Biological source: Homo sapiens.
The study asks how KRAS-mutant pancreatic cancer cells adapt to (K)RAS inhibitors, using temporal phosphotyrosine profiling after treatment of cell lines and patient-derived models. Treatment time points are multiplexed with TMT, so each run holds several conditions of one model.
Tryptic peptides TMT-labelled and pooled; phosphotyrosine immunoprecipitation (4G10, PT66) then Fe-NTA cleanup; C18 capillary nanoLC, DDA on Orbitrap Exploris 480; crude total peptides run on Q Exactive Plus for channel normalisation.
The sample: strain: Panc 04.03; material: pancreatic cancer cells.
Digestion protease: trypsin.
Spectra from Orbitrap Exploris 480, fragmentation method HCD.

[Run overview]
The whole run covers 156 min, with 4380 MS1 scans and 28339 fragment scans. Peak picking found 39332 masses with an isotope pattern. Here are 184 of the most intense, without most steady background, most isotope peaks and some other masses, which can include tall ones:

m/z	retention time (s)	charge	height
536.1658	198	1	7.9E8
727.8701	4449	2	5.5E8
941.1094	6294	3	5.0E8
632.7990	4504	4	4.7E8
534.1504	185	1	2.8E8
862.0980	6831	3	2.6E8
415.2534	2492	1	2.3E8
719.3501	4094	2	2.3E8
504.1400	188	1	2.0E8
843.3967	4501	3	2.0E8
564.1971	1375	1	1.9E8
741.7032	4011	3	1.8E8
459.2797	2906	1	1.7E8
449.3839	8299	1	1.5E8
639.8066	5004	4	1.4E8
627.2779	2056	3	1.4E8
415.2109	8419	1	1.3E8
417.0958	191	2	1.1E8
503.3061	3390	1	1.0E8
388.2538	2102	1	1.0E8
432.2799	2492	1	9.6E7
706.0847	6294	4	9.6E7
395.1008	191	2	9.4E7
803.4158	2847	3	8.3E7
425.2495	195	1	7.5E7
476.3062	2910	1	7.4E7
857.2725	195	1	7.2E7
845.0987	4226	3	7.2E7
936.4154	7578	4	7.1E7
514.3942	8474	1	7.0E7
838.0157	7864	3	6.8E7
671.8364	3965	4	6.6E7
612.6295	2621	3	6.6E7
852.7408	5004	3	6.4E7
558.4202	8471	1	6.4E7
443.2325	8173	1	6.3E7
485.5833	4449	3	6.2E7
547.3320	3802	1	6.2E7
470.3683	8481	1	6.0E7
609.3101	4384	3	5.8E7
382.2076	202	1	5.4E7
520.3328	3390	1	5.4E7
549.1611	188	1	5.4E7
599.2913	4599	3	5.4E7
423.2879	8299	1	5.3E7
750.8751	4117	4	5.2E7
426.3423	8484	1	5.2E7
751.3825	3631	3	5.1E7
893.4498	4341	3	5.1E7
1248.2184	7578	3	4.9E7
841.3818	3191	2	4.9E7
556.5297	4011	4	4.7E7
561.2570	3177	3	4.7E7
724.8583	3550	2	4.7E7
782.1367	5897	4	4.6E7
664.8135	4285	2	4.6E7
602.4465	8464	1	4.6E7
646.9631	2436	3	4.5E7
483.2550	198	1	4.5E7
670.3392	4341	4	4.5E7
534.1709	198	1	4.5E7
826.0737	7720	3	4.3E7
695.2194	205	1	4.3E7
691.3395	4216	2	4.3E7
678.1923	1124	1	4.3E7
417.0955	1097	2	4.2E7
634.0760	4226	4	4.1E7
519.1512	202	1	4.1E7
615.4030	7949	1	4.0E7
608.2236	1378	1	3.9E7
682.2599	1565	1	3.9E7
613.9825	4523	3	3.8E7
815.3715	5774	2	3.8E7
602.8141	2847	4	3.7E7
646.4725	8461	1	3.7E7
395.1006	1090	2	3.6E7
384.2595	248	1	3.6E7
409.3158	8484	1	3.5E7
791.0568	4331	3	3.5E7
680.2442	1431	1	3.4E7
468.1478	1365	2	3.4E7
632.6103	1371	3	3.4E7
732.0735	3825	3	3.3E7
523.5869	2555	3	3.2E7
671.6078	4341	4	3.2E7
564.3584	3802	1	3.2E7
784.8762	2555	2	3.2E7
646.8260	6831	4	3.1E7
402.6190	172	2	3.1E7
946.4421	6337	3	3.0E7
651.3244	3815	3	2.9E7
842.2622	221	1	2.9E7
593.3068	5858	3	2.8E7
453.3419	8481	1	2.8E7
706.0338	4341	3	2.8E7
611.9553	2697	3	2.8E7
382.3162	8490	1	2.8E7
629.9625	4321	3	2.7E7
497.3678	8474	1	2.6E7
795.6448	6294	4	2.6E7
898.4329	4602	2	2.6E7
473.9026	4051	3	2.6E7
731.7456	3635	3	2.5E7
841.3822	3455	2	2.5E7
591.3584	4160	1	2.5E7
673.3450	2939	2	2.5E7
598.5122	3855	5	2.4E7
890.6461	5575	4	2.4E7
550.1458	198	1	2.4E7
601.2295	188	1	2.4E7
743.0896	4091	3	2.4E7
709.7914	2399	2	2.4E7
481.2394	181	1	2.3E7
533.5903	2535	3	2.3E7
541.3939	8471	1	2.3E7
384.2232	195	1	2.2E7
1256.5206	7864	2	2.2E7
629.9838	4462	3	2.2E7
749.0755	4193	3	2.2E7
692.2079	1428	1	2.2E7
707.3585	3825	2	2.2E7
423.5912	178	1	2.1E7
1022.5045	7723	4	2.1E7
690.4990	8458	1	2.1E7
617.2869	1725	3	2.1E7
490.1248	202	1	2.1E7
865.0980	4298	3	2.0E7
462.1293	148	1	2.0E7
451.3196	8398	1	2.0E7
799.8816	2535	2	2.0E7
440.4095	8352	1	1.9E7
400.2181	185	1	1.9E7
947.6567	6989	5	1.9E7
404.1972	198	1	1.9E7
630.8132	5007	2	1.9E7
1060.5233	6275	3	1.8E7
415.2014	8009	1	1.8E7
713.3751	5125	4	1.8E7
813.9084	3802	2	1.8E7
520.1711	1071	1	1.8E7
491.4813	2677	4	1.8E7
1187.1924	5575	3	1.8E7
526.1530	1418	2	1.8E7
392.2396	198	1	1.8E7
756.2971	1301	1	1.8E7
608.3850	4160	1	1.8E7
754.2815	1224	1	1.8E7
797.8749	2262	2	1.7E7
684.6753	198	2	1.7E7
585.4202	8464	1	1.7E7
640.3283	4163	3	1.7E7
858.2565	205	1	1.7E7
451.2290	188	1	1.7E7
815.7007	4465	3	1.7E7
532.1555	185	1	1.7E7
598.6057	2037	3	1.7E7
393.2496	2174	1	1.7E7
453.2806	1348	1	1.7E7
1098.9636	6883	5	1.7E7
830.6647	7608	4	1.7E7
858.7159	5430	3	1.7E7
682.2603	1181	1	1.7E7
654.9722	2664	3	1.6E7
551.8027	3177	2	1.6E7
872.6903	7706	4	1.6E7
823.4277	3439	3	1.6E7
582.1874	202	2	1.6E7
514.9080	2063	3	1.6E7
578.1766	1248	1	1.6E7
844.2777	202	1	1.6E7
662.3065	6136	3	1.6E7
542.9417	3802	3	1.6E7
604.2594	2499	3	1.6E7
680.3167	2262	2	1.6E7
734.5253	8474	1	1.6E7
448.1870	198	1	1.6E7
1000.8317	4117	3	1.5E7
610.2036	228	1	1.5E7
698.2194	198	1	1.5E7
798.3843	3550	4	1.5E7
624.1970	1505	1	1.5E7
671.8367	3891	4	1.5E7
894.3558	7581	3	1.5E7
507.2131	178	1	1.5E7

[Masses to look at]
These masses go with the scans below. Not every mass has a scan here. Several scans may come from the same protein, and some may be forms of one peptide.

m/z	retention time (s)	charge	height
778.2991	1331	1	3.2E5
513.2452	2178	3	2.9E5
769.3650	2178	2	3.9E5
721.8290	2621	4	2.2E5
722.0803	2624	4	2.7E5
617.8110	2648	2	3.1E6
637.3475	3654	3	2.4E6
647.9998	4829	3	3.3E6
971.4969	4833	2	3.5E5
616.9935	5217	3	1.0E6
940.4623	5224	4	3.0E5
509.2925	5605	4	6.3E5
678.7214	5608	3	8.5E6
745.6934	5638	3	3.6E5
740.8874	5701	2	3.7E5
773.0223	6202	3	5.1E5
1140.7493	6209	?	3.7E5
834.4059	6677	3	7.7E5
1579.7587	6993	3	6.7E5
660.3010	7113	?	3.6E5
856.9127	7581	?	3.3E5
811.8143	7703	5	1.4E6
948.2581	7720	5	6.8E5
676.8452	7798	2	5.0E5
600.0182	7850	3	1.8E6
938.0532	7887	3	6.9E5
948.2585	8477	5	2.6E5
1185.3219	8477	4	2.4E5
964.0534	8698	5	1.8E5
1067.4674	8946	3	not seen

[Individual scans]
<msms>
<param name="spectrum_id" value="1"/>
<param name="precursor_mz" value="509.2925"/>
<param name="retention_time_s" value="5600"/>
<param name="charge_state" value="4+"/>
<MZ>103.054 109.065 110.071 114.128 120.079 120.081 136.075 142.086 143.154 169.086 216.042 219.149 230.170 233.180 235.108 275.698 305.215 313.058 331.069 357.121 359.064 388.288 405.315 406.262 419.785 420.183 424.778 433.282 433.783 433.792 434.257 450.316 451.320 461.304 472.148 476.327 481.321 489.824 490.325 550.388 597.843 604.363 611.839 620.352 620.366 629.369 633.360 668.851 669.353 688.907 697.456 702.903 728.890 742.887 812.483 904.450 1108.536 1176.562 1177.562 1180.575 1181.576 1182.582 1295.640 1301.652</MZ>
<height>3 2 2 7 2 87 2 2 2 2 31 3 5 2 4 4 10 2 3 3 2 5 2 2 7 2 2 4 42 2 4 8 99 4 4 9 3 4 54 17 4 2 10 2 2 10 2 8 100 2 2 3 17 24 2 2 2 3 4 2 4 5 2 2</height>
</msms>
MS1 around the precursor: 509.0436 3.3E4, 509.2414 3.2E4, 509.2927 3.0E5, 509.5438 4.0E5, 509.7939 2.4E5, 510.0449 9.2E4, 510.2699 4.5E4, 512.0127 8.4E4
Fragment ions: 451.320: y1 +K[TMTpro]; 550.388: y2 +V; 275.698: y2^2; 697.456: y3 +F; 812.483: y4 +D; 434.257: b1 +[TMTpro]-E; 433.783: b2^2 +K[TMTpro]; 490.325: b3^2 +L; 611.839: b4^2 +Y[Phospho]; 669.353: b5^2 +D; 742.887: b6^2 +F; 424.778: b2-H2O^2; 481.321: b3-H2O^2; 406.262: a1; 331.069: internal-Y[Phospho]D-CO; 357.121: internal-LY[Phospho]; 359.064: internal-Y[Phospho]D; 472.148: internal-LY[Phospho]D; 904.450: internal-K[TMTpro]LY[Phospho]D; 120.081: immonium F; 136.075: immonium Y; 216.042: immonium Y(ph); 305.215: cleaved tag
Top hit: [TMTpro]-EK[TMTpro]LY[Phospho]DFVK[TMTpro] (0.99)
Source protein: Phosphatidylinositol 3,4,5-trisphosphate 5-phosphatase 1 (INPP5D, Q92835)

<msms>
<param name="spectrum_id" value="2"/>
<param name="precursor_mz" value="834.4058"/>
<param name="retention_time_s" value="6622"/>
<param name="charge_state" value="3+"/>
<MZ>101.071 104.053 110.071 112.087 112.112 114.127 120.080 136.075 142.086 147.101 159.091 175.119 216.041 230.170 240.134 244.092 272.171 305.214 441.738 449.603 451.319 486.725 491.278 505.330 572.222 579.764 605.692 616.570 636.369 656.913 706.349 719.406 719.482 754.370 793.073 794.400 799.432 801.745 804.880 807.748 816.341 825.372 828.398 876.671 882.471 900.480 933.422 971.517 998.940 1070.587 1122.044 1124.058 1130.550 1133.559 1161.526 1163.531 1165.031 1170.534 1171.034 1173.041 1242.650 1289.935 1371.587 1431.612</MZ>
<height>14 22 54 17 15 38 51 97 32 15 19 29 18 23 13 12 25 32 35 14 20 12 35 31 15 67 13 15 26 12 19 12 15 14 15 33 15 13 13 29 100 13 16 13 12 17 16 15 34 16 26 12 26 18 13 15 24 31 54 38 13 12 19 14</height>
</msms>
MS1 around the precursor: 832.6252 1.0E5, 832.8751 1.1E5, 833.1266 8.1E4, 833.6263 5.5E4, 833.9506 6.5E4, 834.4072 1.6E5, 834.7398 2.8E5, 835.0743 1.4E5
Fragment ions: 175.119: y1 +R; 272.171: y2 +P; 572.222: y4 +GY[Phospho]; 816.341: y6 +PF; 486.725: y7^2 +R; 579.764: y8^2 +W; 1431.612: y11 +GSE; 933.422: y15^2; 998.940: y16^2 +M; 505.330: b2 +[TMTpro]-TV; 636.369: b3 +M; 799.432: b4 +Y; 900.480: b5 +T; 971.517: b6 +A; 1070.587: b7 +V; 882.471: b5-H2O; 801.745: precursor-H3PO4^3; 828.398: precursor-H2O^3; 104.053: immonium M; 112.087: immonium R-NH3; 120.080: immonium F; 136.075: immonium Y; 159.091: immonium W; 216.041: immonium Y(ph); 305.214: cleaved tag
Top hit: [TMTpro]-TVMYTAVGSEWRPFGY[Phospho]PR (0.99)
Source protein: Mitochondrial chaperone BCS1 (BCS1L, Q9Y276)

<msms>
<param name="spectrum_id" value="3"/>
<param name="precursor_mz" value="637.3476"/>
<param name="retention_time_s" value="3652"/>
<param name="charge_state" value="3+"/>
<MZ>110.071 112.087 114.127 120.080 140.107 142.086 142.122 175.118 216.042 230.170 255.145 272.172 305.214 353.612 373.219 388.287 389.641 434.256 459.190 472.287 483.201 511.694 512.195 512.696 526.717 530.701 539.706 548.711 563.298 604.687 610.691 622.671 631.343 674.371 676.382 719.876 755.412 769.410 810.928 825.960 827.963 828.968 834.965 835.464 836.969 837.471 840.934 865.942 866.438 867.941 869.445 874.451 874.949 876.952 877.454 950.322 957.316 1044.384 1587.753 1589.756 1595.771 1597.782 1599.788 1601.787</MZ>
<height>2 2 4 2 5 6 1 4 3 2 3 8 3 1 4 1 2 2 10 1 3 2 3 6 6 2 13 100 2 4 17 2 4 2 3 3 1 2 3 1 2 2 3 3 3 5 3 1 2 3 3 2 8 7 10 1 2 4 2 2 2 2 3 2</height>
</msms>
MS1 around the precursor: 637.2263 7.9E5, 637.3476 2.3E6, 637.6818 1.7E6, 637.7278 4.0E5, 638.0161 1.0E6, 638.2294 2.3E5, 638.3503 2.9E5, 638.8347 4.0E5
Fragment ions: 175.118: y1 +R; 272.172: y2 +P; 373.219: y3 +T; 472.287: y4 +V; 674.371: y8^2; 434.256: b1 +[TMTpro]-E; 563.298: b2 +E; 676.382: b3 +L; 719.876: b6^2 +Y[Phospho]SK[TMTpro]; 769.410: b7^2 +V; 255.145: y2-NH3; 810.928: b8-H2O^2; 604.687: precursor-H3PO4^3; 631.343: precursor-H2O^3; 112.087: immonium R-NH3; 216.042: immonium Y(ph); 305.214: cleaved tag
Top hit: [TMTpro]-EELY[Phospho]SK[TMTpro]VTPR (0.90)
Source protein: Ubiquitin-associated and SH3 domain-containing protein B (UBASH3B, Q8TF42)

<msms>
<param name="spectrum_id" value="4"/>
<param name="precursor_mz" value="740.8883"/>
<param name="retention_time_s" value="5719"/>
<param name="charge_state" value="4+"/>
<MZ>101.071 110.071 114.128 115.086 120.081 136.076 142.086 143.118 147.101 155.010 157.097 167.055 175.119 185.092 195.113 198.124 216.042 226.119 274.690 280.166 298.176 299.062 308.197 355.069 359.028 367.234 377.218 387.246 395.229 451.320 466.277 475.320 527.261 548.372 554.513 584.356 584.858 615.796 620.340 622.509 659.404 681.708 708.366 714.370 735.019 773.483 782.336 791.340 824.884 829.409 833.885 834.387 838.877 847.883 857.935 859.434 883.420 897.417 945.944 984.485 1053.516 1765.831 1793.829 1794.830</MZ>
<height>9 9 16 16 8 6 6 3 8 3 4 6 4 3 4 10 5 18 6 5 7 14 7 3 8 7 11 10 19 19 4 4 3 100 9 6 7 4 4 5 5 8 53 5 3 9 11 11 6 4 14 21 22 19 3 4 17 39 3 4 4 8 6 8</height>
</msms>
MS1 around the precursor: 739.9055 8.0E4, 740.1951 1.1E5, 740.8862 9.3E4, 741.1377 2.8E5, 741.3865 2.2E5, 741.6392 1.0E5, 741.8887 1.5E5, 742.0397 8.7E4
Fragment ions: 451.320: y1 +K[TMTpro]; 548.372: y2 +P; 274.690: y2^2; 773.483: y4 +PQ; 387.246: y4^2; 584.356: y8^2; 897.417: b5; 1053.516: b6 +R; 527.261: b6^2; 791.340: b10^2; 847.883: b11^2 +L; 1793.829: b12 +V; 945.944: b13^2 +P; 659.404: y3-NH3; 782.336: b10-H2O^2; 838.877: b11-H2O^2; 1765.831: a12; 157.097: internal-SP-CO; 185.092: internal-SP; 195.113: internal-PP; 198.124: internal-PQ-CO; 226.119: internal-PQ; 280.166: internal-PLS-H2O; 298.176: internal-PLS; 308.197: internal-PPL; 395.229: internal-PPLS; 620.340: internal-PPLSPQ; 101.071: immonium Q; 136.076: immonium Y; 216.042: immonium Y(ph); 584.858: y8^2 isotope; 1794.830: b12 isotope
Top hit: [TMTpro]-MESMNRPY[Phospho]TSLVPPLSPQPK[TMTpro] (0.90)
Source protein: Ras-associated and pleckstrin homology domains-containing protein 1 (RAPH1, Q70E73)

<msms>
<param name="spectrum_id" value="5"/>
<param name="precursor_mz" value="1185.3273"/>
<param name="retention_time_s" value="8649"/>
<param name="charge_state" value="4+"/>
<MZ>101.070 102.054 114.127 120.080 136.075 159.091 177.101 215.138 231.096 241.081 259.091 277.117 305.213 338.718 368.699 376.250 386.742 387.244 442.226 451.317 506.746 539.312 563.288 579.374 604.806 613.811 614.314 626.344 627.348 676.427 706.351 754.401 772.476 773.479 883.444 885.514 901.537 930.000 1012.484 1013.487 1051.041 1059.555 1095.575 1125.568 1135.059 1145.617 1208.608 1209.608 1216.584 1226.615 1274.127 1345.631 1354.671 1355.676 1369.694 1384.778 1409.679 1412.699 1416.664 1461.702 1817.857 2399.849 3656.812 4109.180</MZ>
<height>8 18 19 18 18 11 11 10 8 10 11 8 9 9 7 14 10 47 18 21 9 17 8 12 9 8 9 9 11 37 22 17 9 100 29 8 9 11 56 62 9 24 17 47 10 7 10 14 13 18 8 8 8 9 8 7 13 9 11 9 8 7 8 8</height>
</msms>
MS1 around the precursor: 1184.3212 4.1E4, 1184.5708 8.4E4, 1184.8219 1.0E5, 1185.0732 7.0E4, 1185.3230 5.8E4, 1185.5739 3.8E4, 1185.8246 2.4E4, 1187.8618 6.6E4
Fragment ions: 451.317: y1 +K[TMTpro]; 579.374: y2 +Q; 676.427: y3 +P; 338.718: y3^2; 773.479: y4 +P; 387.244: y4^2; 901.537: y6 +AG; 101.070: immonium Q; 102.054: immonium E; 120.080: immonium F; 136.075: immonium Y; 159.091: immonium W; 305.213: cleaved tag
Top hit: [TMTpro]-FLSTY[Phospho]DGAETLC[Carbamidomethyl]LEDIYTENVLEVWADVGM[Oxidation]AGPPQK[TMTpro] at M+2 (0.50); or [TMTpro]-FLSTYDGAETLC[Carbamidomethyl]LEDIY[Phospho]TENVLEVWADVGM[Oxidation]AGPPQK[TMTpro] at M+2 (0.05)
Same sequence; the site is what is uncertain.
Source protein: Nucleotide-binding oligomerization domain-containing protein 2 (NOD2, Q9HC29), if the peptide is right

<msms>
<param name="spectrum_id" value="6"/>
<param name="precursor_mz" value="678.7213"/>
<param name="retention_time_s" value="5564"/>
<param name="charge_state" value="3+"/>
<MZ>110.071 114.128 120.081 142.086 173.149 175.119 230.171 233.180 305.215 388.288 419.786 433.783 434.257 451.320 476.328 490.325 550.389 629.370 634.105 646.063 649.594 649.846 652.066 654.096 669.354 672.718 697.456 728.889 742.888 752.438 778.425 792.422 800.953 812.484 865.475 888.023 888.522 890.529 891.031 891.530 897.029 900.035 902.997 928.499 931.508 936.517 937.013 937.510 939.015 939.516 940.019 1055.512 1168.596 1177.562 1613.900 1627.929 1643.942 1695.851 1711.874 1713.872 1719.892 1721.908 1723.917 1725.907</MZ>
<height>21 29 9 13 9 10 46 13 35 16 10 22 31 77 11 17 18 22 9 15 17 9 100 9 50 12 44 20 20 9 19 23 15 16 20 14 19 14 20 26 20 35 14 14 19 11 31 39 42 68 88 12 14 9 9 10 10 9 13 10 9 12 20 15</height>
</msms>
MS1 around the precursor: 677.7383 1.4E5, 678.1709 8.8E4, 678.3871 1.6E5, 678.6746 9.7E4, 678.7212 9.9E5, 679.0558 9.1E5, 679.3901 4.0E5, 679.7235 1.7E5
The same neutral mass as scan 1, at another charge. The peaks in common include that scan's b2^2, b3^2, b5^2, b6^2, y1, y2, y3 and y4.
Fragment ions: 451.320: y1 +K[TMTpro]; 550.389: y2 +V; 697.456: y3 +F; 812.484: y4 +D; 1055.512: y5 +Y[Phospho]; 1168.596: y6 +L; 800.953: y7^2 +K[TMTpro]; 434.257: b1 +[TMTpro]-E; 433.783: b2^2 +K[TMTpro]; 490.325: b3^2 +L; 669.354: b5^2 +Y[Phospho]D; 742.888: b6^2 +F; 792.422: b7^2 +V; 646.063: precursor-H3PO4^3; 672.718: precursor-H2O^3; 120.081: immonium F; 305.215: cleaved tag
Top hit: [TMTpro]-EK[TMTpro]LY[Phospho]DFVK[TMTpro] (0.99)
Source protein: Phosphatidylinositol 3,4,5-trisphosphate 5-phosphatase 1 (INPP5D, Q92835)

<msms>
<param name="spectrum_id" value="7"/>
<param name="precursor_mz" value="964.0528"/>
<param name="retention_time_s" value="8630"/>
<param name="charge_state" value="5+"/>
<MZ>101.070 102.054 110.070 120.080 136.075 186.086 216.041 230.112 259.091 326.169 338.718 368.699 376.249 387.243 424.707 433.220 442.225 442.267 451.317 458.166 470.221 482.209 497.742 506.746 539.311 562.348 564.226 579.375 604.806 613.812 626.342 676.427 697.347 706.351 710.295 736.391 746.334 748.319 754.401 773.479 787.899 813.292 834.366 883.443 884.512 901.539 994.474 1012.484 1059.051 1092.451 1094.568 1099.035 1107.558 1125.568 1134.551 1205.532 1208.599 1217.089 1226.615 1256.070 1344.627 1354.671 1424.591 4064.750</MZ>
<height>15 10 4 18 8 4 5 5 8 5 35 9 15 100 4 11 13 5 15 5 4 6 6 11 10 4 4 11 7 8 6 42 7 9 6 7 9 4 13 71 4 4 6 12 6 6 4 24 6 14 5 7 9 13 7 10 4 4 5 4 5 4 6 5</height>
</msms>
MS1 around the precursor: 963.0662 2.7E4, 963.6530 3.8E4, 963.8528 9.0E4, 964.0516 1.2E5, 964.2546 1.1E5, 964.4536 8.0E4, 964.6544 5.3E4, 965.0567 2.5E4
Fragment ions: 451.317: y1 +K[TMTpro]; 579.375: y2 +Q; 676.427: y3 +P; 338.718: y3^2; 773.479: y4 +P; 387.243: y4^2; 901.539: y6 +AG; 562.348: y2-NH3; 884.512: y6-NH3; 458.166: internal-IY[Phospho]T; 101.070: immonium Q; 102.054: immonium E; 120.080: immonium F; 136.075: immonium Y; 216.041: immonium Y(ph)
Top hit: [TMTpro]-FLSTY[Phospho]DGAETLC[Carbamidomethyl]LEDIY[Phospho]TENVLEVWADVGM[Oxidation]AGPPQK[TMTpro] (0.20); or [TMTpro]-FLSTY[Phospho]DGAET[Phospho]LC[Carbamidomethyl]LEDIYTENVLEVWADVGM[Oxidation]AGPPQK[TMTpro] (0.10); or [TMTpro]-FLST[Phospho]Y[Phospho]DGAETLC[Carbamidomethyl]LEDIYTENVLEVWADVGM[Oxidation]AGPPQK[TMTpro] (0.05); or [TMTpro]-FLSTY[Phospho]DGAETLC[Carbamidomethyl]LEDIYT[Phospho]ENVLEVWADVGM[Oxidation]AGPPQK[TMTpro] (0.05)
Same sequence; the site is what is uncertain.
Source protein: Nucleotide-binding oligomerization domain-containing protein 2 (NOD2, Q9HC29), if the peptide is right

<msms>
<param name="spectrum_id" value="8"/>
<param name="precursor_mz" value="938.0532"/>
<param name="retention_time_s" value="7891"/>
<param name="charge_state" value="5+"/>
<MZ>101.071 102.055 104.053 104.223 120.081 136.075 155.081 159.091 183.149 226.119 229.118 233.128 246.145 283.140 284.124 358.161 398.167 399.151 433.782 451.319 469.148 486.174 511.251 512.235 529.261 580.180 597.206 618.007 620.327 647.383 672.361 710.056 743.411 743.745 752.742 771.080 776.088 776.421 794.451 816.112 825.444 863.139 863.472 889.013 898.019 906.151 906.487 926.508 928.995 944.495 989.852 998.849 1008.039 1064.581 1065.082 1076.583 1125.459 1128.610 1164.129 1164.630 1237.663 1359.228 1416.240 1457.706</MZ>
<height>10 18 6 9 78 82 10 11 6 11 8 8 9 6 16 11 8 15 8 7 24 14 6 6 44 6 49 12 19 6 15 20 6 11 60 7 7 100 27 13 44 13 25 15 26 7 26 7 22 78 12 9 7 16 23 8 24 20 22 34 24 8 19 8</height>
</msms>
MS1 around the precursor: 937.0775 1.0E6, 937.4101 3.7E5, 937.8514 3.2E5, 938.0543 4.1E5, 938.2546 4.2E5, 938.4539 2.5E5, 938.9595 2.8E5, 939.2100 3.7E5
Fragment ions: 246.145: y2 +NL; 529.261: y5 +PGE; 1125.459: y9; 433.782: b2^2 +[TMTpro]-K[TMTpro]E; 926.508: b10^2; 618.007: b10^3; 1008.039: b11^2 +Y; 672.361: b11^3; 1064.581: b12^2 +L; 710.056: b12^3; 1128.610: b13^2 +Q; 752.742: b13^3; 1164.129: b14^2 +A; 776.421: b14^3; 1237.663: b15^2 +F; 825.444: b15^3; 863.139: b16^3 +L; 906.151: b17^3 +E; 1416.240: b18^2 +D; 944.495: b18^3; 998.849: b19^3 +Y; 229.118: y2-NH3; 358.161: y3-NH3; 511.251: y5-H2O; 512.235: y5-NH3; 155.081: internal-PG; 226.119: internal-PQ; 283.140: internal-QPG; 284.124: internal-PGE; 398.167: internal-PGEN; 469.148: internal-PQY[Phospho]; 597.206: internal-PQY[Phospho]Q; 101.071: immonium Q; 102.055: immonium E; 120.081: immonium F; 136.075: immonium Y; 863.472: b16^3 isotope; 906.487: b17^3 isotope; 1065.082: b12^2 isotope; 1164.630: b14^2 isotope
Top hit: [TMTpro]-K[TMTpro]EPEERPTFEYLQAFLEDYFTSTEPQY[Phospho]QPGENL at M+2 (0.85)
Source protein: Proto-oncogene tyrosine-protein kinase Src (SRC, P12931)

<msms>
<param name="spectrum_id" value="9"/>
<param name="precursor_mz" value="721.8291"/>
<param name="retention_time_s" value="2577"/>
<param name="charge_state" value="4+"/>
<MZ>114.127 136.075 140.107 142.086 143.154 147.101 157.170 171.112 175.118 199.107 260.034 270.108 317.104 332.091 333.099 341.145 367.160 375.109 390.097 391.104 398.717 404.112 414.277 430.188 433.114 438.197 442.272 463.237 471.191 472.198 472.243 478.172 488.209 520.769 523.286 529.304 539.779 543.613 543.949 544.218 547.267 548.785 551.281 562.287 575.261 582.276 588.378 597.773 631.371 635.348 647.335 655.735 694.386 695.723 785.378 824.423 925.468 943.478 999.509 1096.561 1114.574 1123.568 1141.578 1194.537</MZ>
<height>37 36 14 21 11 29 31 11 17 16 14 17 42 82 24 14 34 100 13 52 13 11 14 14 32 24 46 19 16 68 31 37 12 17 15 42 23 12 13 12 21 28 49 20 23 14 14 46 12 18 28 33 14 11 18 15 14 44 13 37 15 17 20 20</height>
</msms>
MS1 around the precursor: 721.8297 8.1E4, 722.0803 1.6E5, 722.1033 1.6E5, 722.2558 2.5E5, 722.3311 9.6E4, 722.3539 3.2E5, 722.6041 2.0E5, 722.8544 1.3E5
Fragment ions: 588.378: y2 +HK[TMTpro]; 442.272: b1 +[TMTpro]-H; 414.277: a1; 136.075: immonium Y
Top hit: [TMTpro]-HYY[Phospho]SGYSSSPEYSSESTHK[TMTpro] (0.15); or [TMTpro]-HYYSGYSSSPEY[Phospho]SSESTHK[TMTpro] (0.15); or [TMTpro]-HYYSGY[Phospho]SSSPEYSSESTHK[TMTpro] (0.15); or [TMTpro]-HY[Phospho]YSGYSSSPEYSSESTHK[TMTpro] (0.05)
Same sequence; the site is what is uncertain.
Source protein: Protein phosphatase 1 regulatory subunit 29 (ELFN2, Q5R3F8), if the peptide is right

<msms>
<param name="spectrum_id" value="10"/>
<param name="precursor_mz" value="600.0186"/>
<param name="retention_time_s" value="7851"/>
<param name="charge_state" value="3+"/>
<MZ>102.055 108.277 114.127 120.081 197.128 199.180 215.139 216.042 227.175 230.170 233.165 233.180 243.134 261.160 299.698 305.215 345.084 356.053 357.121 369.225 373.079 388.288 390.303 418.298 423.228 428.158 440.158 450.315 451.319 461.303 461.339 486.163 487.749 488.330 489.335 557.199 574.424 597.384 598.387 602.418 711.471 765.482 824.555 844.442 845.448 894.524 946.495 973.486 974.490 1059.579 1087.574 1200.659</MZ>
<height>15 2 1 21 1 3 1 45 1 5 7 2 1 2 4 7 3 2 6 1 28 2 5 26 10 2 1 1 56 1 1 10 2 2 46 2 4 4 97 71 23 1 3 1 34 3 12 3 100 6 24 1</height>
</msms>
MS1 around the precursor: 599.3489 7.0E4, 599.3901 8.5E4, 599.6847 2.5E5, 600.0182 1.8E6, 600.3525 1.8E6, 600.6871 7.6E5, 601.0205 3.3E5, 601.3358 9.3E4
Fragment ions: 451.319: y1 +K[TMTpro]; 598.387: y2 +F; 299.698: y2^2; 711.471: y3 +L; 824.555: y4 +L; 418.298: b1 +[TMTpro]-I; 489.335: b2 +A; 602.418: b3 +I; 845.448: b4 +Y[Phospho]; 974.490: b5 +E; 1087.574: b6 +L; 1200.659: b7 +L; 390.303: a1; 461.339: a2; 574.424: a3; 946.495: a5; 1059.579: a6; 199.180: internal-LL-CO; 215.139: internal-EL-CO; 227.175: internal-LL; 233.165: internal-LF-CO; 243.134: internal-EL; 261.160: internal-LF; 345.084: internal-Y[Phospho]E-CO; 357.121: internal-IY[Phospho]; 373.079: internal-Y[Phospho]E; 428.158: internal-AIY[Phospho]; 486.163: internal-IY[Phospho]E; 557.199: internal-AIY[Phospho]E; 102.055: immonium E; 120.081: immonium F; 216.042: immonium Y(ph); 305.215: cleaved tag
Top hit: [TMTpro]-IAIY[Phospho]ELLFK[TMTpro] (0.99)
Source protein: Small ribosomal subunit protein eS10 (RPS10, P46783)

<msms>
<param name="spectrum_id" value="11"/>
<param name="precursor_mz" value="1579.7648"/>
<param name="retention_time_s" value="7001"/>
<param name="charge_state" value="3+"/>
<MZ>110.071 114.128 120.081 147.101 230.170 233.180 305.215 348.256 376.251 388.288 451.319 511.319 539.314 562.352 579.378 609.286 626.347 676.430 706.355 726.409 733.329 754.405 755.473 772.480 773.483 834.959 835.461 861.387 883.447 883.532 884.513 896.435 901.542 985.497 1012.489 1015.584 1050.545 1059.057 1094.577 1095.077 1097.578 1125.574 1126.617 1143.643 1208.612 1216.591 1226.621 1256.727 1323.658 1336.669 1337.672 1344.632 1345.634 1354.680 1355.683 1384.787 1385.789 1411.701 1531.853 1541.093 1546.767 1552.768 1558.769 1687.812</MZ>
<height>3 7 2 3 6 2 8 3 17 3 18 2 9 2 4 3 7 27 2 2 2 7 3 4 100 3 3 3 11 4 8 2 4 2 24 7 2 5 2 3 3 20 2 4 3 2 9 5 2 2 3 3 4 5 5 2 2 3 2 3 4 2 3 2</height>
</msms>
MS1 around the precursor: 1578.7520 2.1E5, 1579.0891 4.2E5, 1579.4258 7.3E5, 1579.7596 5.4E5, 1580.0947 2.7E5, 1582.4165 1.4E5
Fragment ions: 451.319: y1 +K[TMTpro]; 579.378: y2 +Q; 676.430: y3 +P; 773.483: y4 +P; 901.542: y6 +AG; 562.352: y2-NH3; 755.473: y4-H2O; 884.513: y6-NH3; 1546.767: precursor-H3PO4^3; 120.081: immonium F; 305.215: cleaved tag
Top hit: [TMTpro]-FLSTY[Phospho]DGAETLC[Carbamidomethyl]LEDIYTENVLEVWADVGM[Oxidation]AGPPQK[TMTpro] at M+1 (0.45); or [TMTpro]-FLSTYDGAETLC[Carbamidomethyl]LEDIY[Phospho]TENVLEVWADVGM[Oxidation]AGPPQK[TMTpro] at M+1 (0.05)
Same sequence; the site is what is uncertain.
Source protein: Nucleotide-binding oligomerization domain-containing protein 2 (NOD2, Q9HC29), if the peptide is right

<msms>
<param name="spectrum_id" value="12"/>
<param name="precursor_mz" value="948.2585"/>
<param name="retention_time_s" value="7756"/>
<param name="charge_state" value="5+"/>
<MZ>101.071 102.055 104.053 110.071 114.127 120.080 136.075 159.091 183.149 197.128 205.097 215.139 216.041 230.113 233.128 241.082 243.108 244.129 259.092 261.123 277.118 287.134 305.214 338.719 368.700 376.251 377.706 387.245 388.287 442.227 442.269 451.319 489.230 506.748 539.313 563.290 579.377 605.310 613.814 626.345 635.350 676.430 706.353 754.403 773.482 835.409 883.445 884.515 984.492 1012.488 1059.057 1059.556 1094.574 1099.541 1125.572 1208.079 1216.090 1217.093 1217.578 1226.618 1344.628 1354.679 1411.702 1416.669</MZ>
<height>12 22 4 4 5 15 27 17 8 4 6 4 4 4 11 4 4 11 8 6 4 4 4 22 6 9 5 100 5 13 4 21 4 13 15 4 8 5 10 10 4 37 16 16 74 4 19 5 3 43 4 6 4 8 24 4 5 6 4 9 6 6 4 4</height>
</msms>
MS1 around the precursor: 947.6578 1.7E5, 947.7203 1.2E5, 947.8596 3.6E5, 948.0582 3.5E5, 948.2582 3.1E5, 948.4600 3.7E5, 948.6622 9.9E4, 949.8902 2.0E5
Fragment ions: 451.319: y1 +K[TMTpro]; 579.377: y2 +Q; 676.430: y3 +P; 338.719: y3^2; 773.482: y4 +P; 387.245: y4^2; 884.515: y6-NH3; 197.128: internal-TL-H2O; 215.139: internal-TL; 101.071: immonium Q; 102.055: immonium E; 104.053: immonium M; 120.080: immonium F; 136.075: immonium Y; 159.091: immonium W; 216.041: immonium Y(ph); 305.214: cleaved tag
Top hit: [TMTpro]-FLSTY[Phospho]DGAETLC[Carbamidomethyl]LEDIYTENVLEVWADVGM[Oxidation]AGPPQK[TMTpro] at M+1 (0.50)
Source protein: Nucleotide-binding oligomerization domain-containing protein 2 (NOD2, Q9HC29), if the peptide is right

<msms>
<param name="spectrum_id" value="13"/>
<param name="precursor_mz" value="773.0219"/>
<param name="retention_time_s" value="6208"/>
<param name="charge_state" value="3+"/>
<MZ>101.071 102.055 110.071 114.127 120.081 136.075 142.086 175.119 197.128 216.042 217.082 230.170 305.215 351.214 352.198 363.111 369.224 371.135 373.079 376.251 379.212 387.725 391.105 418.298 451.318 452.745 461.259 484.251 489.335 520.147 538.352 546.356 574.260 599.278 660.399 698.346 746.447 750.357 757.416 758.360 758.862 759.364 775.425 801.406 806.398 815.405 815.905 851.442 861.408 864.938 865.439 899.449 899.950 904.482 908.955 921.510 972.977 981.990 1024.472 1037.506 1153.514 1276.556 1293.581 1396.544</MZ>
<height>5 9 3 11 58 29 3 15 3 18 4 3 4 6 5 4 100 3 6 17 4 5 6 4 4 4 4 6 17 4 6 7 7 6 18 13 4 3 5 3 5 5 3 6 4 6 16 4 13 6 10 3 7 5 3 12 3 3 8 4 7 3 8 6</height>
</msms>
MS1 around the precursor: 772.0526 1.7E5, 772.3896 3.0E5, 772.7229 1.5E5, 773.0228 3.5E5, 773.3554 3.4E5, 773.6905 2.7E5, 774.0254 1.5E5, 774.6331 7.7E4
Fragment ions: 175.119: y1 +R; 369.224: y3 +PP; 484.251: y4 +D; 599.278: y5 +D; 698.346: y6 +V; 861.408: y7 +Y; 1024.472: y8 +Y; 1153.514: y9 +E; 1396.544: y10 +Y[Phospho]; 376.251: b1 +[TMTpro]-A; 489.335: b2 +L; 546.356: b3 +G; 660.399: b4 +N; 921.510: b6 +NF; 1293.581: b8 +Y[Phospho]E; 351.214: y3-H2O; 352.198: y3-NH3; 757.416: b5-NH3; 904.482: b6-NH3; 1276.556: b8-NH3; 363.111: internal-FY[Phospho]-CO; 373.079: internal-Y[Phospho]E; 391.105: internal-FY[Phospho]; 520.147: internal-FY[Phospho]E; 102.055: immonium E; 120.081: immonium F; 136.075: immonium Y; 216.042: immonium Y(ph); 305.215: cleaved tag
Top hit: [TMTpro]-ALGNNFY[Phospho]EYYVDDPPR (0.99)
Source protein: GTP cyclohydrolase 1 feedback regulatory protein (GCHFR, P30047)

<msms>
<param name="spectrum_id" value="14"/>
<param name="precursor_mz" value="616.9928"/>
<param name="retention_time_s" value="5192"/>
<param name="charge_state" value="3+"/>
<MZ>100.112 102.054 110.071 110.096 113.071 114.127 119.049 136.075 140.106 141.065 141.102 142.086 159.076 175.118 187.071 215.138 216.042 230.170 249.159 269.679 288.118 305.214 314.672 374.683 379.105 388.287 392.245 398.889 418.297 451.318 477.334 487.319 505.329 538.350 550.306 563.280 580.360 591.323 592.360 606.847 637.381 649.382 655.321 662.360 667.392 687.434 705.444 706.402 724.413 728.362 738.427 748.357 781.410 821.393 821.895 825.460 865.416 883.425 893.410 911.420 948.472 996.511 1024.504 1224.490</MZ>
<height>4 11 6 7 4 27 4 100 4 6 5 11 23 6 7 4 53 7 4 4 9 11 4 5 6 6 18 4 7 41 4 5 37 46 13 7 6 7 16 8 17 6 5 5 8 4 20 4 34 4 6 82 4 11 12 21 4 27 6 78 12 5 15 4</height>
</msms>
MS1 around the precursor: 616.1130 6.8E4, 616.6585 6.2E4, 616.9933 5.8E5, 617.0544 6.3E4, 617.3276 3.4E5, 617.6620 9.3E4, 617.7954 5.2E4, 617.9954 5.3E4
Fragment ions: 451.318: y1 +K[TMTpro]; 538.350: y2 +S; 269.679: y2^2; 667.392: y3 +E; 724.413: y4 +G; 825.460: y5 +T; 392.245: b1 +[TMTpro]-S; 505.329: b2 +I; 748.357: b3 +Y[Phospho]; 911.420: b4 +Y; 1024.504: b5 +I; 649.382: y3-H2O; 706.402: y4-H2O; 487.319: b2-H2O; 893.410: b4-H2O; 477.334: a2; 883.425: a4; 996.511: a5; 141.065: internal-TG-H2O; 159.076: internal-TG; 187.071: internal-GE; 215.138: internal-IT; 288.118: internal-TGE; 102.054: immonium E; 136.075: immonium Y; 216.042: immonium Y(ph); 305.214: cleaved tag
Top hit: [TMTpro]-SIY[Phospho]YITGESK[TMTpro] (0.99)
Source protein: Heat shock protein HSP 90-beta (HSP90AB1, P08238) (or a close relative)

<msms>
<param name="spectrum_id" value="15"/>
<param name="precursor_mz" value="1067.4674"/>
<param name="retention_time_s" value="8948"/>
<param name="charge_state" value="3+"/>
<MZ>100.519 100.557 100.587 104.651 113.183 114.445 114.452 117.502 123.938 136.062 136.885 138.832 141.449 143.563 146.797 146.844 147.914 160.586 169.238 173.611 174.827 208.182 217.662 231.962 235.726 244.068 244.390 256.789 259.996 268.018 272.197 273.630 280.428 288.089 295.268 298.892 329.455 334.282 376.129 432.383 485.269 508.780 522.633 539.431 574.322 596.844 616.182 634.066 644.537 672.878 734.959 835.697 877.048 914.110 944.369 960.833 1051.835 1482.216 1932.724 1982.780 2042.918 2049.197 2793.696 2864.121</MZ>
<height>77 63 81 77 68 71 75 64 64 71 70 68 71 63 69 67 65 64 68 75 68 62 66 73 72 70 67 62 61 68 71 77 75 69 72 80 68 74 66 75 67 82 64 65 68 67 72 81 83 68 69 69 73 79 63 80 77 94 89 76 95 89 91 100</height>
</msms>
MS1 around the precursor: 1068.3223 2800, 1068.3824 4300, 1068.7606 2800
Fragment ions: 508.780: y5^2; 574.322: b3 +[TMTpro]-GPD
Top hit: [TMTpro]-GPDEAM[Oxidation]EDGEEGSDDEAEWVVT[Phospho]K[TMTpro] at M+1 (0.30); or [TMTpro]-RSC[Carbamidomethyl]REGIC[Carbamidomethyl]GSC[Carbamidomethyl]AMNINGGNT[Phospho]LAC[Carbamidomethyl]TR at M+1 (0.15)
More than one sequence is compatible with the scan.
Source protein: EH domain-containing protein 2 (EHD2, Q9NZN4), if the peptide is right

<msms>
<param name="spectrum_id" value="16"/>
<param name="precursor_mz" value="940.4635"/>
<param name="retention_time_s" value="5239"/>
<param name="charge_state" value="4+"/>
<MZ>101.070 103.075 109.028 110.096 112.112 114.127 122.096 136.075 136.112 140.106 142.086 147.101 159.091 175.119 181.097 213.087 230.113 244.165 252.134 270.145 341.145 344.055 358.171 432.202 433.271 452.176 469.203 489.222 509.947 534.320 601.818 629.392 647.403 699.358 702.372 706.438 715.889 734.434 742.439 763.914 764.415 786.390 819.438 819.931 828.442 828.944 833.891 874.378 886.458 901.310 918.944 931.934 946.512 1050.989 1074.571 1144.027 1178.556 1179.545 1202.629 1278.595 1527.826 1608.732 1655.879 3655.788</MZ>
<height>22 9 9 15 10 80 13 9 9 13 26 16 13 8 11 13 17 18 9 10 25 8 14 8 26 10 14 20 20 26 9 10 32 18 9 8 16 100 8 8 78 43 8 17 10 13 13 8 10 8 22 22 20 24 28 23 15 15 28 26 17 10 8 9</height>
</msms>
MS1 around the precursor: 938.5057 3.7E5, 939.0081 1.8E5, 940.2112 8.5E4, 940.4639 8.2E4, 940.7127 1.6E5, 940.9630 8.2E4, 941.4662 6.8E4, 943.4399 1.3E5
Fragment ions: 175.119: y1 +R; 432.202: y3 +PC[Carbamidomethyl]; 489.222: y4 +G; 699.358: y6 +PL; 786.390: y7 +S; 715.889: y10^2 +PK[TMTpro]D; 1527.826: y11 +P; 764.415: y11^2; 509.947: y11^3; 1655.879: y12 +Q; 828.442: y12^2; 1050.989: y15^2 +SY[Phospho]D; 1144.027: y16^2 +W; 1179.545: y17^2 +A; 1278.595: y19^2 +PT; 433.271: b1 +[TMTpro]-Q; 534.320: b2 +T; 647.403: b3 +L; 734.434: b4 +S; 946.512: b6 +PD; 1074.571: b7 +Q; 1202.629: b8 +Q; 819.438: y12-H2O^2; 819.931: y12-NH3^2; 629.392: b3-H2O; 706.438: a4; 213.087: internal-PD; 252.134: internal-PTA-H2O; 270.145: internal-PTA; 341.145: internal-PDQ; 469.203: internal-PDQQ; 742.439: internal-PPK[TMTpro]D; 101.070: immonium Q; 136.075: immonium Y; 159.091: immonium W; 828.944: y12^2 isotope
Top hit: [TMTpro]-QTLSPDQQPTAWSY[Phospho]DQPPK[TMTpro]DSPLGPC[Carbamidomethyl]R at M+1 (0.99)
Source protein: Phosphatidylinositol 3,4,5-trisphosphate 5-phosphatase 1 (INPP5D, Q92835)

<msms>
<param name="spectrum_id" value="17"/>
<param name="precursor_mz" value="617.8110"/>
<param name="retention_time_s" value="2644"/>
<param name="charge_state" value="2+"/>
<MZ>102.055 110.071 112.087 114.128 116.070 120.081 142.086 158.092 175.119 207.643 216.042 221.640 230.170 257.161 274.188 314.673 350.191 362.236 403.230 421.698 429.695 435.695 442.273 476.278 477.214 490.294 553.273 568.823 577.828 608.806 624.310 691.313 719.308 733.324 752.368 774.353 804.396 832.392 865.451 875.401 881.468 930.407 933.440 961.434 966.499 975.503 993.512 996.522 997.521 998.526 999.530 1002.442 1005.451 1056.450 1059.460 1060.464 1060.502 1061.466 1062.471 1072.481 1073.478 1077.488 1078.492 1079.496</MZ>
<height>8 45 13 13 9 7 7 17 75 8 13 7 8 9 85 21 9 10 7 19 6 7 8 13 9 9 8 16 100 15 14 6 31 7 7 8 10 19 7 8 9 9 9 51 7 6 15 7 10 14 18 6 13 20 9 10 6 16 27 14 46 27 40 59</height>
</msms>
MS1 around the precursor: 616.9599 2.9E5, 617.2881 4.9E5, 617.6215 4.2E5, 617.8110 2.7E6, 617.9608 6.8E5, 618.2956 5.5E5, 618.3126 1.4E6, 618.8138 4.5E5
Fragment ions: 175.119: y1 +R; 274.188: y2 +V; 403.230: y3 +E; 362.236: b1 +[TMTpro]-G; 476.278: b2 +N; 719.308: b3 +Y[Phospho]; 832.392: b4 +I; 961.434: b5 +E; 1060.502: b6 +V; 158.092: y1-NH3; 257.161: y2-NH3; 691.313: a3; 804.396: a4; 933.440: a5; 568.823: precursor-H3PO4^2; 608.806: precursor-H2O^2; 102.055: immonium E; 112.087: immonium R-NH3; 216.042: immonium Y(ph)
Top hit: [TMTpro]-GNY[Phospho]IEVR (0.99)
Source protein: Protein phosphatase 1 regulatory subunit 29 (ELFN2, Q5R3F8)

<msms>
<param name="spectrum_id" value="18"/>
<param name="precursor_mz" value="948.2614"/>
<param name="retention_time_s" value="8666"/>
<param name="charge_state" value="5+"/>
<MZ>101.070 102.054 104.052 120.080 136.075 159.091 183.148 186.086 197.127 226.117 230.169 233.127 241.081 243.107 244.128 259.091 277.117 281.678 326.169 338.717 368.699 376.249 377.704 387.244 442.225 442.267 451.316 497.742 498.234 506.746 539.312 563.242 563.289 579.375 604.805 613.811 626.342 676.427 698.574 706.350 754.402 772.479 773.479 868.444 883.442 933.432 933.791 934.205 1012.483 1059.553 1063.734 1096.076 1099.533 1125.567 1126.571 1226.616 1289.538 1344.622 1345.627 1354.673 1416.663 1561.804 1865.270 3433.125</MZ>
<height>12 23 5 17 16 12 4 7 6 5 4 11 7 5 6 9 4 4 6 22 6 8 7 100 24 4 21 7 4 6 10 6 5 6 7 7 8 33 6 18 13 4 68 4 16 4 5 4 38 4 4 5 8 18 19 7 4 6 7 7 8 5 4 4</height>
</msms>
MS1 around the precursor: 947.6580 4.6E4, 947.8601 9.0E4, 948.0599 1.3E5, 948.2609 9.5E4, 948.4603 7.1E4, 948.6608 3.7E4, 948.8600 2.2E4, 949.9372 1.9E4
Fragment ions: 451.316: y1 +K[TMTpro]; 579.375: y2 +Q; 676.427: y3 +P; 338.717: y3^2; 773.479: y4 +P; 387.244: y4^2; 281.678: y2-NH3^2; 226.117: internal-PQ; 101.070: immonium Q; 102.054: immonium E; 104.052: immonium M; 120.080: immonium F; 136.075: immonium Y; 159.091: immonium W
Top hit: [TMTpro]-FLSTY[Phospho]DGAETLC[Carbamidomethyl]LEDIYTENVLEVWADVGM[Oxidation]AGPPQK[TMTpro] at M+1 (0.45); or [TMTpro]-FLSTYDGAETLC[Carbamidomethyl]LEDIY[Phospho]TENVLEVWADVGM[Oxidation]AGPPQK[TMTpro] at M+1 (0.10)
Same sequence; the site is what is uncertain.
Source protein: Nucleotide-binding oligomerization domain-containing protein 2 (NOD2, Q9HC29), if the peptide is right

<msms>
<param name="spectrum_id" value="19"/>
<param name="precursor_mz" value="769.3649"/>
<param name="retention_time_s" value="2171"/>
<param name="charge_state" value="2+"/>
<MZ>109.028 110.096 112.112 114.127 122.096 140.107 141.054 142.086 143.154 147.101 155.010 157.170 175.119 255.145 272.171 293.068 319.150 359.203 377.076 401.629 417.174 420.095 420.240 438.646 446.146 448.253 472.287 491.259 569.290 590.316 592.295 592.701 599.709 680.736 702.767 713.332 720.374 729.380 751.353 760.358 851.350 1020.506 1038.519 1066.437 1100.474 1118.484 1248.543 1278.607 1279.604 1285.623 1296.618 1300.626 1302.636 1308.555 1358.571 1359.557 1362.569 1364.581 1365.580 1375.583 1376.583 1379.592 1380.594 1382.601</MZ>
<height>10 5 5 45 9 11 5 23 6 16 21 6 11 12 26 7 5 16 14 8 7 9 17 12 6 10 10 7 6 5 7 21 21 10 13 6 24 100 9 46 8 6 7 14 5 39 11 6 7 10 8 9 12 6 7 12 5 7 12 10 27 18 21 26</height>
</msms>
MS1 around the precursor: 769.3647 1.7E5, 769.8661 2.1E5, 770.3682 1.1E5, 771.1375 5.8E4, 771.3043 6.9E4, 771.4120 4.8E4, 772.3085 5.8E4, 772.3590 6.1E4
Fragment ions: 175.119: y1 +R; 272.171: y2 +P; 359.203: y3 +S; 472.287: y4 +L; 1118.484: y9; 420.240: b1 +[TMTpro]-D; 851.350: b4 +STY[Phospho]; 1066.437: b6 +SQ; 255.145: y2-NH3; 1100.474: y9-H2O; 1248.543: b8-H2O; 720.374: precursor-H3PO4^2; 760.358: precursor-H2O^2
Top hit: [TMTpro]-DSTY[Phospho]SQLSPR (0.98)
Source protein: Protein phosphatase 1 regulatory subunit 29 (ELFN2, Q5R3F8)

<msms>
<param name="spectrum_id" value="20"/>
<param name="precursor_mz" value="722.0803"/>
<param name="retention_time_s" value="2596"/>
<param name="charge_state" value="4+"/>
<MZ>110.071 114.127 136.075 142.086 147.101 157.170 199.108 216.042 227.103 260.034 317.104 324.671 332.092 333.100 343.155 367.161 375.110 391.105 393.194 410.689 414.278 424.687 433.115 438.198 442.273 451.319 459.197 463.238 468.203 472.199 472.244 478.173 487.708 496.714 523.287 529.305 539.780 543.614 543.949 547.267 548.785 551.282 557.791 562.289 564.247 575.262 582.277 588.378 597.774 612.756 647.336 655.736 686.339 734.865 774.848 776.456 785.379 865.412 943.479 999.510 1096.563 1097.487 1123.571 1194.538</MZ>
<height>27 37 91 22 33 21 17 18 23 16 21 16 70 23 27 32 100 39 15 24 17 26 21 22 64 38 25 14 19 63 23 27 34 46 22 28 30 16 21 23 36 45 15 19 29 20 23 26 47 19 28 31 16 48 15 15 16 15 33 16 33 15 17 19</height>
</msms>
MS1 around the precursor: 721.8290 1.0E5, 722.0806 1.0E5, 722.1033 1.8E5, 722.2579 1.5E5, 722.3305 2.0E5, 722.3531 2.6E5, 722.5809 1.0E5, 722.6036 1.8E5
Fragment ions: 451.319: y1 +K[TMTpro]; 588.378: y2 +H; 776.456: y4 +ST; 686.339: y9^2; 734.865: y10^2 +P; 865.412: y13^2 +SSS; 442.273: b1 +[TMTpro]-H; 343.155: b2^2 +Y[Phospho]; 424.687: b3^2 +Y; 468.203: b4^2 +S; 496.714: b5^2 +G; 459.197: b4-H2O^2; 487.708: b5-H2O^2; 612.756: b7-H2O^2; 414.278: a1; 110.071: immonium H; 136.075: immonium Y; 216.042: immonium Y(ph)
Top hit: [TMTpro]-HY[Phospho]YSGYSSSPEYSSESTHK[TMTpro] at M+1 (0.60); or [TMTpro]-HYY[Phospho]SGYSSSPEYSSESTHK[TMTpro] at M+1 (0.35)
Same sequence; the site is what is uncertain.
Source protein: Protein phosphatase 1 regulatory subunit 29 (ELFN2, Q5R3F8)

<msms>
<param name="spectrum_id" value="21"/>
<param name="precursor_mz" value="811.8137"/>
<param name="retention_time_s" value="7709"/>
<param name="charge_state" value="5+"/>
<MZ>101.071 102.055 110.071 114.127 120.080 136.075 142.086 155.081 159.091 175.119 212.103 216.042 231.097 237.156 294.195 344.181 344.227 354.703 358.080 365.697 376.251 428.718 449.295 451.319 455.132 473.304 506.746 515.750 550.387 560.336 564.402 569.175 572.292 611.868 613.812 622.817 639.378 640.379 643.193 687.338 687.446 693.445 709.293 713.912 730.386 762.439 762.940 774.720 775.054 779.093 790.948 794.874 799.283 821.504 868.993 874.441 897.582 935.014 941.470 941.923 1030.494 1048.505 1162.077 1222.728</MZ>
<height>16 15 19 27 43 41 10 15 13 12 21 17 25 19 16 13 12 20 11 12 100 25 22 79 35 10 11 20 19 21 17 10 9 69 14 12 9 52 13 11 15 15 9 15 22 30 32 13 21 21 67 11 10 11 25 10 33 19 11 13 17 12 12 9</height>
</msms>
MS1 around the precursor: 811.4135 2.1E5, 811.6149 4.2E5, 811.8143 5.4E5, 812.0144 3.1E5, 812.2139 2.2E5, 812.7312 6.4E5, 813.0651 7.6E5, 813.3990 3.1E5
Fragment ions: 451.319: y1 +K[TMTpro]; 550.387: y2 +V; 687.446: y3 +H; 344.227: y3^2; 897.582: y5 +PL; 449.295: y5^2; 1222.728: y8 +PPM; 611.868: y8^2; 640.379: y9^2 +G; 713.912: y10^2 +F; 762.439: y11^2 +P; 790.948: y12^2 +G; 868.993: y14^2 +GV; 376.251: b1 +[TMTpro]-A; 473.304: b2 +P; 730.386: b4 +PC[Carbamidomethyl]; 874.441: b6 +SG; 1030.494: b8-H3PO4; 155.081: internal-GP; 212.103: internal-NP; 231.097: internal-TE; 344.181: internal-ITE; 102.055: immonium E; 110.071: immonium H; 120.080: immonium F; 136.075: immonium Y; 762.940: y11^2 isotope
Top hit: [TMTpro]-APPC[Carbamidomethyl]SGS[Phospho]SITEIINPNYMGVGPFGPPMPLHVK[TMTpro] at M+2 (0.45); or [TMTpro]-APPC[Carbamidomethyl]SGSS[Phospho]ITEIINPNYMGVGPFGPPMPLHVK[TMTpro] at M+2 (0.20); or [TMTpro]-APPC[Carbamidomethyl]S[Phospho]GSSITEIINPNYMGVGPFGPPMPLHVK[TMTpro] at M+2 (0.10); or [TMTpro]-APPC[Carbamidomethyl]SGSSIT[Phospho]EIINPNYMGVGPFGPPMPLHVK[TMTpro] at M+2 (0.05)
Same sequence; the site is what is uncertain.
Source protein: Phosphatidylinositol 3,4,5-trisphosphate 5-phosphatase 1 (INPP5D, Q92835)

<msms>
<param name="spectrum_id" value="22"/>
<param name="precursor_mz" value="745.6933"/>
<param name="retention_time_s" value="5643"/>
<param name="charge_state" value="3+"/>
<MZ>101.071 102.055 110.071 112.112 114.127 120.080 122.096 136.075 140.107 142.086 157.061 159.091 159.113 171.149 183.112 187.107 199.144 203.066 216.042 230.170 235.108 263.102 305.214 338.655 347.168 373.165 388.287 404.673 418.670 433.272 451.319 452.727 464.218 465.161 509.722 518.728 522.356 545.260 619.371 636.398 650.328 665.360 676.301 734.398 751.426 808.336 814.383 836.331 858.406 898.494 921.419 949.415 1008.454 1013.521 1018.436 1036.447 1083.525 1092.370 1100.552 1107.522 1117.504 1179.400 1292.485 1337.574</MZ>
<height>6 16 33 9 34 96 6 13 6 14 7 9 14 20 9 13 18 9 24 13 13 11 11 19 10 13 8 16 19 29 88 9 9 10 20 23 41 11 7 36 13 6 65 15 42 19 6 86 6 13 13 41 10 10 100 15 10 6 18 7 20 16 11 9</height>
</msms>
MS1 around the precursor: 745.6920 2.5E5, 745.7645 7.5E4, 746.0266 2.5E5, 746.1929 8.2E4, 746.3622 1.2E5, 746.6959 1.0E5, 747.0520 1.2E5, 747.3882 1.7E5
Fragment ions: 451.319: y1 +K[TMTpro]; 522.356: y2 +A; 636.398: y3 +N; 751.426: y4 +D; 898.494: y5 +F; 1013.521: y6 +D; 1100.552: y7 +S; 433.272: b2 +[TMTpro]-GA; 676.301: b3 +Y[Phospho]; 836.331: b4 +C[Carbamidomethyl]; 949.415: b5 +L; 1036.447: b6 +S; 1337.574: b9 +VSD; 619.371: y3-NH3; 734.398: y4-NH3; 1083.525: y7-NH3; 1018.436: b6-H2O; 1117.504: b7-H2O; 808.336: a4; 921.419: a5; 1008.454: a6; 159.113: internal-SV-CO; 187.107: internal-SV; 203.066: internal-SD; 235.108: internal-DF-CO; 263.102: internal-DF; 465.161: internal-SDFD; 120.080: immonium F; 136.075: immonium Y; 216.042: immonium Y(ph); 305.214: cleaved tag
Top hit: [TMTpro]-GAY[Phospho]C[Carbamidomethyl]LSVSDFDNAK[TMTpro] (0.99)
Source protein: Proto-oncogene tyrosine-protein kinase Src (SRC, P12931)

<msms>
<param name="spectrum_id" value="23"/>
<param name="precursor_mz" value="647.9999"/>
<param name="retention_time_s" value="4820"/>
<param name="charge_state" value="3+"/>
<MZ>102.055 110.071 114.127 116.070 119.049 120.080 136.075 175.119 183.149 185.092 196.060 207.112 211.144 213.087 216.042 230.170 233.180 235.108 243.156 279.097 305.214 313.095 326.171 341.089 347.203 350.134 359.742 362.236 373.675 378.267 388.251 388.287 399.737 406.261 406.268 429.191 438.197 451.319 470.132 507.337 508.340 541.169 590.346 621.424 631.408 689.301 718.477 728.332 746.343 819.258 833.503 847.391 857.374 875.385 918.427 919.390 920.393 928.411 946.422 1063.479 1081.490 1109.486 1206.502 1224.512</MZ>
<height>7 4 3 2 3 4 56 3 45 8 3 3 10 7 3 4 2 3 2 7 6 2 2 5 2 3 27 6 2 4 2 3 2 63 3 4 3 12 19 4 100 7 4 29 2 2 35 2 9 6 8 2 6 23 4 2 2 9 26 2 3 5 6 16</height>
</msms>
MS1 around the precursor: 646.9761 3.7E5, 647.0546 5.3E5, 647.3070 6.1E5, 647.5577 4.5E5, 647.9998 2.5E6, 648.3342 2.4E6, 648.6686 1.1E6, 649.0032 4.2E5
Fragment ions: 451.319: y1 +K[TMTpro]; 508.340: y2 +G; 621.424: y3 +I; 718.477: y4 +P; 359.742: y4^2; 833.503: y5 +D; 406.261: b1 +[TMTpro]-T; 746.343: b3 +PY[Phospho]; 875.385: b4 +E; 946.422: b5 +A; 1109.486: b6 +Y; 1224.512: b7 +D; 728.332: b3-H2O; 857.374: b4-H2O; 928.411: b5-H2O; 1206.502: b7-H2O; 378.267: a1; 847.391: a4; 918.427: a5; 1081.490: a6; 183.149: internal-PI-CO; 185.092: internal-DP-CO; 207.112: internal-AY-CO; 211.144: internal-PI; 213.087: internal-DP; 235.108: internal-AY; 279.097: internal-YD; 313.095: internal-PY[Phospho]-CO; 326.171: internal-DPI; 341.089: internal-PY[Phospho]; 350.134: internal-AYD; 470.132: internal-PY[Phospho]E; 541.169: internal-PY[Phospho]EA; 819.258: internal-PY[Phospho]EAYD; 102.055: immonium E; 136.075: immonium Y; 216.042: immonium Y(ph); 305.214: cleaved tag
Top hit: [TMTpro]-TPY[Phospho]EAYDPIGK[TMTpro] (0.99)
Source protein: Kin of IRRE-like protein 1 (KIRREL1, Q96J84)

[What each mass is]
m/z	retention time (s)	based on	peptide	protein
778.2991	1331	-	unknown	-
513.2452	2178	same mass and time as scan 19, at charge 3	[TMTpro]-DSTY[Phospho]SQLSPR	ELFN2
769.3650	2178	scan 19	[TMTpro]-DSTY[Phospho]SQLSPR	ELFN2
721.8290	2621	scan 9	[TMTpro]-HYY[Phospho]SGYSSSPEYSSESTHK[TMTpro] (only a guess)	ELFN2, if the peptide is right
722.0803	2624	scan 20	[TMTpro]-HY[Phospho]YSGYSSSPEYSSESTHK[TMTpro] at M+1 (site uncertain)	ELFN2
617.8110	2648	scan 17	[TMTpro]-GNY[Phospho]IEVR	ELFN2
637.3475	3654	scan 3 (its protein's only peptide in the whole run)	[TMTpro]-EELY[Phospho]SK[TMTpro]VTPR	UBASH3B (rests on one peptide)
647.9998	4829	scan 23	[TMTpro]-TPY[Phospho]EAYDPIGK[TMTpro]	KIRREL1
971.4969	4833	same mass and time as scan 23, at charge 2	[TMTpro]-TPY[Phospho]EAYDPIGK[TMTpro]	KIRREL1
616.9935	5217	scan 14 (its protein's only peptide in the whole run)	[TMTpro]-SIY[Phospho]YITGESK[TMTpro]	HSP90AB1 (or a close relative) (rests on one peptide)
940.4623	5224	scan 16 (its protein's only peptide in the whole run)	[TMTpro]-QTLSPDQQPTAWSY[Phospho]DQPPK[TMTpro]DSPLGPC[Carbamidomethyl]R at M+1	INPP5D (rests on one peptide)
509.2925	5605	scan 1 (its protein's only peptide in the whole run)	[TMTpro]-EK[TMTpro]LY[Phospho]DFVK[TMTpro]	INPP5D (rests on one peptide)
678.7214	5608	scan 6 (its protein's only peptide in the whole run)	[TMTpro]-EK[TMTpro]LY[Phospho]DFVK[TMTpro]	INPP5D (rests on one peptide)
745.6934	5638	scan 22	[TMTpro]-GAY[Phospho]C[Carbamidomethyl]LSVSDFDNAK[TMTpro]	SRC
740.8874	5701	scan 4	[TMTpro]-MESMNRPY[Phospho]TSLVPPLSPQPK[TMTpro]	RAPH1
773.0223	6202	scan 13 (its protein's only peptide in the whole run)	[TMTpro]-ALGNNFY[Phospho]EYYVDDPPR	GCHFR (rests on one peptide)
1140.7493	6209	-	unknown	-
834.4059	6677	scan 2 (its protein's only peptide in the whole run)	[TMTpro]-TVMYTAVGSEWRPFGY[Phospho]PR	BCS1L (rests on one peptide)
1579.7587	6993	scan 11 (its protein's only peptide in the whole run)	[TMTpro]-FLSTY[Phospho]DGAETLC[Carbamidomethyl]LEDIYTENVLEVWADVGM[Oxidation]AGPPQK[TMTpro] at M+1 (only a guess)	NOD2, if the peptide is right (rests on one peptide)
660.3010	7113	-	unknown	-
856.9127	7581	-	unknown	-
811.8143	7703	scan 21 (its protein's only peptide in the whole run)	[TMTpro]-APPC[Carbamidomethyl]SGS[Phospho]SITEIINPNYMGVGPFGPPMPLHVK[TMTpro] at M+2 (site uncertain)	INPP5D (rests on one peptide)
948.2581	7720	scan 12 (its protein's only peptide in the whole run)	[TMTpro]-FLSTY[Phospho]DGAETLC[Carbamidomethyl]LEDIYTENVLEVWADVGM[Oxidation]AGPPQK[TMTpro] at M+1 (only a guess)	NOD2, if the peptide is right (rests on one peptide)
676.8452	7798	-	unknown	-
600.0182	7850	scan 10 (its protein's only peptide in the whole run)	[TMTpro]-IAIY[Phospho]ELLFK[TMTpro]	RPS10 (rests on one peptide)
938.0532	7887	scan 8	[TMTpro]-K[TMTpro]EPEERPTFEYLQAFLEDYFTSTEPQY[Phospho]QPGENL at M+2	SRC
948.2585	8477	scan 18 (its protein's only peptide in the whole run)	[TMTpro]-FLSTY[Phospho]DGAETLC[Carbamidomethyl]LEDIYTENVLEVWADVGM[Oxidation]AGPPQK[TMTpro] at M+1 (only a guess)	NOD2, if the peptide is right (rests on one peptide)
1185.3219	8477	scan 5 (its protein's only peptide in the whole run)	[TMTpro]-FLSTY[Phospho]DGAETLC[Carbamidomethyl]LEDIYTENVLEVWADVGM[Oxidation]AGPPQK[TMTpro] at M+2 (only a guess)	NOD2, if the peptide is right (rests on one peptide)
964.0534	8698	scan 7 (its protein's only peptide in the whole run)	[TMTpro]-FLSTY[Phospho]DGAETLC[Carbamidomethyl]LEDIY[Phospho]TENVLEVWADVGM[Oxidation]AGPPQK[TMTpro] (only a guess)	NOD2, if the peptide is right (rests on one peptide)
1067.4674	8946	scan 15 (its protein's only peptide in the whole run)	[TMTpro]-GPDEAM[Oxidation]EDGEEGSDDEAEWVVT[Phospho]K[TMTpro] at M+1 (only a guess)	EHD2, if the peptide is right (rests on one peptide)

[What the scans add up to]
- Scans 1, 6, 16 and 21: 3 peptides of Phosphatidylinositol 3,4,5-trisphosphate 5-phosphatase 1 (INPP5D, Q92835). These scans cover residues 862-869 and 899-957 of its 1189 residues.
- Scans 8 and 22: 2 peptides of Proto-oncogene tyrosine-protein kinase Src (SRC, P12931). These scans cover residues 185-198 and 504-536 of its 536 residues.
- Scans 17, 19 and 20: 3 peptides of Protein phosphatase 1 regulatory subunit 29 (ELFN2, Q5R3F8). These scans cover residues 500-506 and 740-768 of its 820 residues. Scan 9 may belong here too.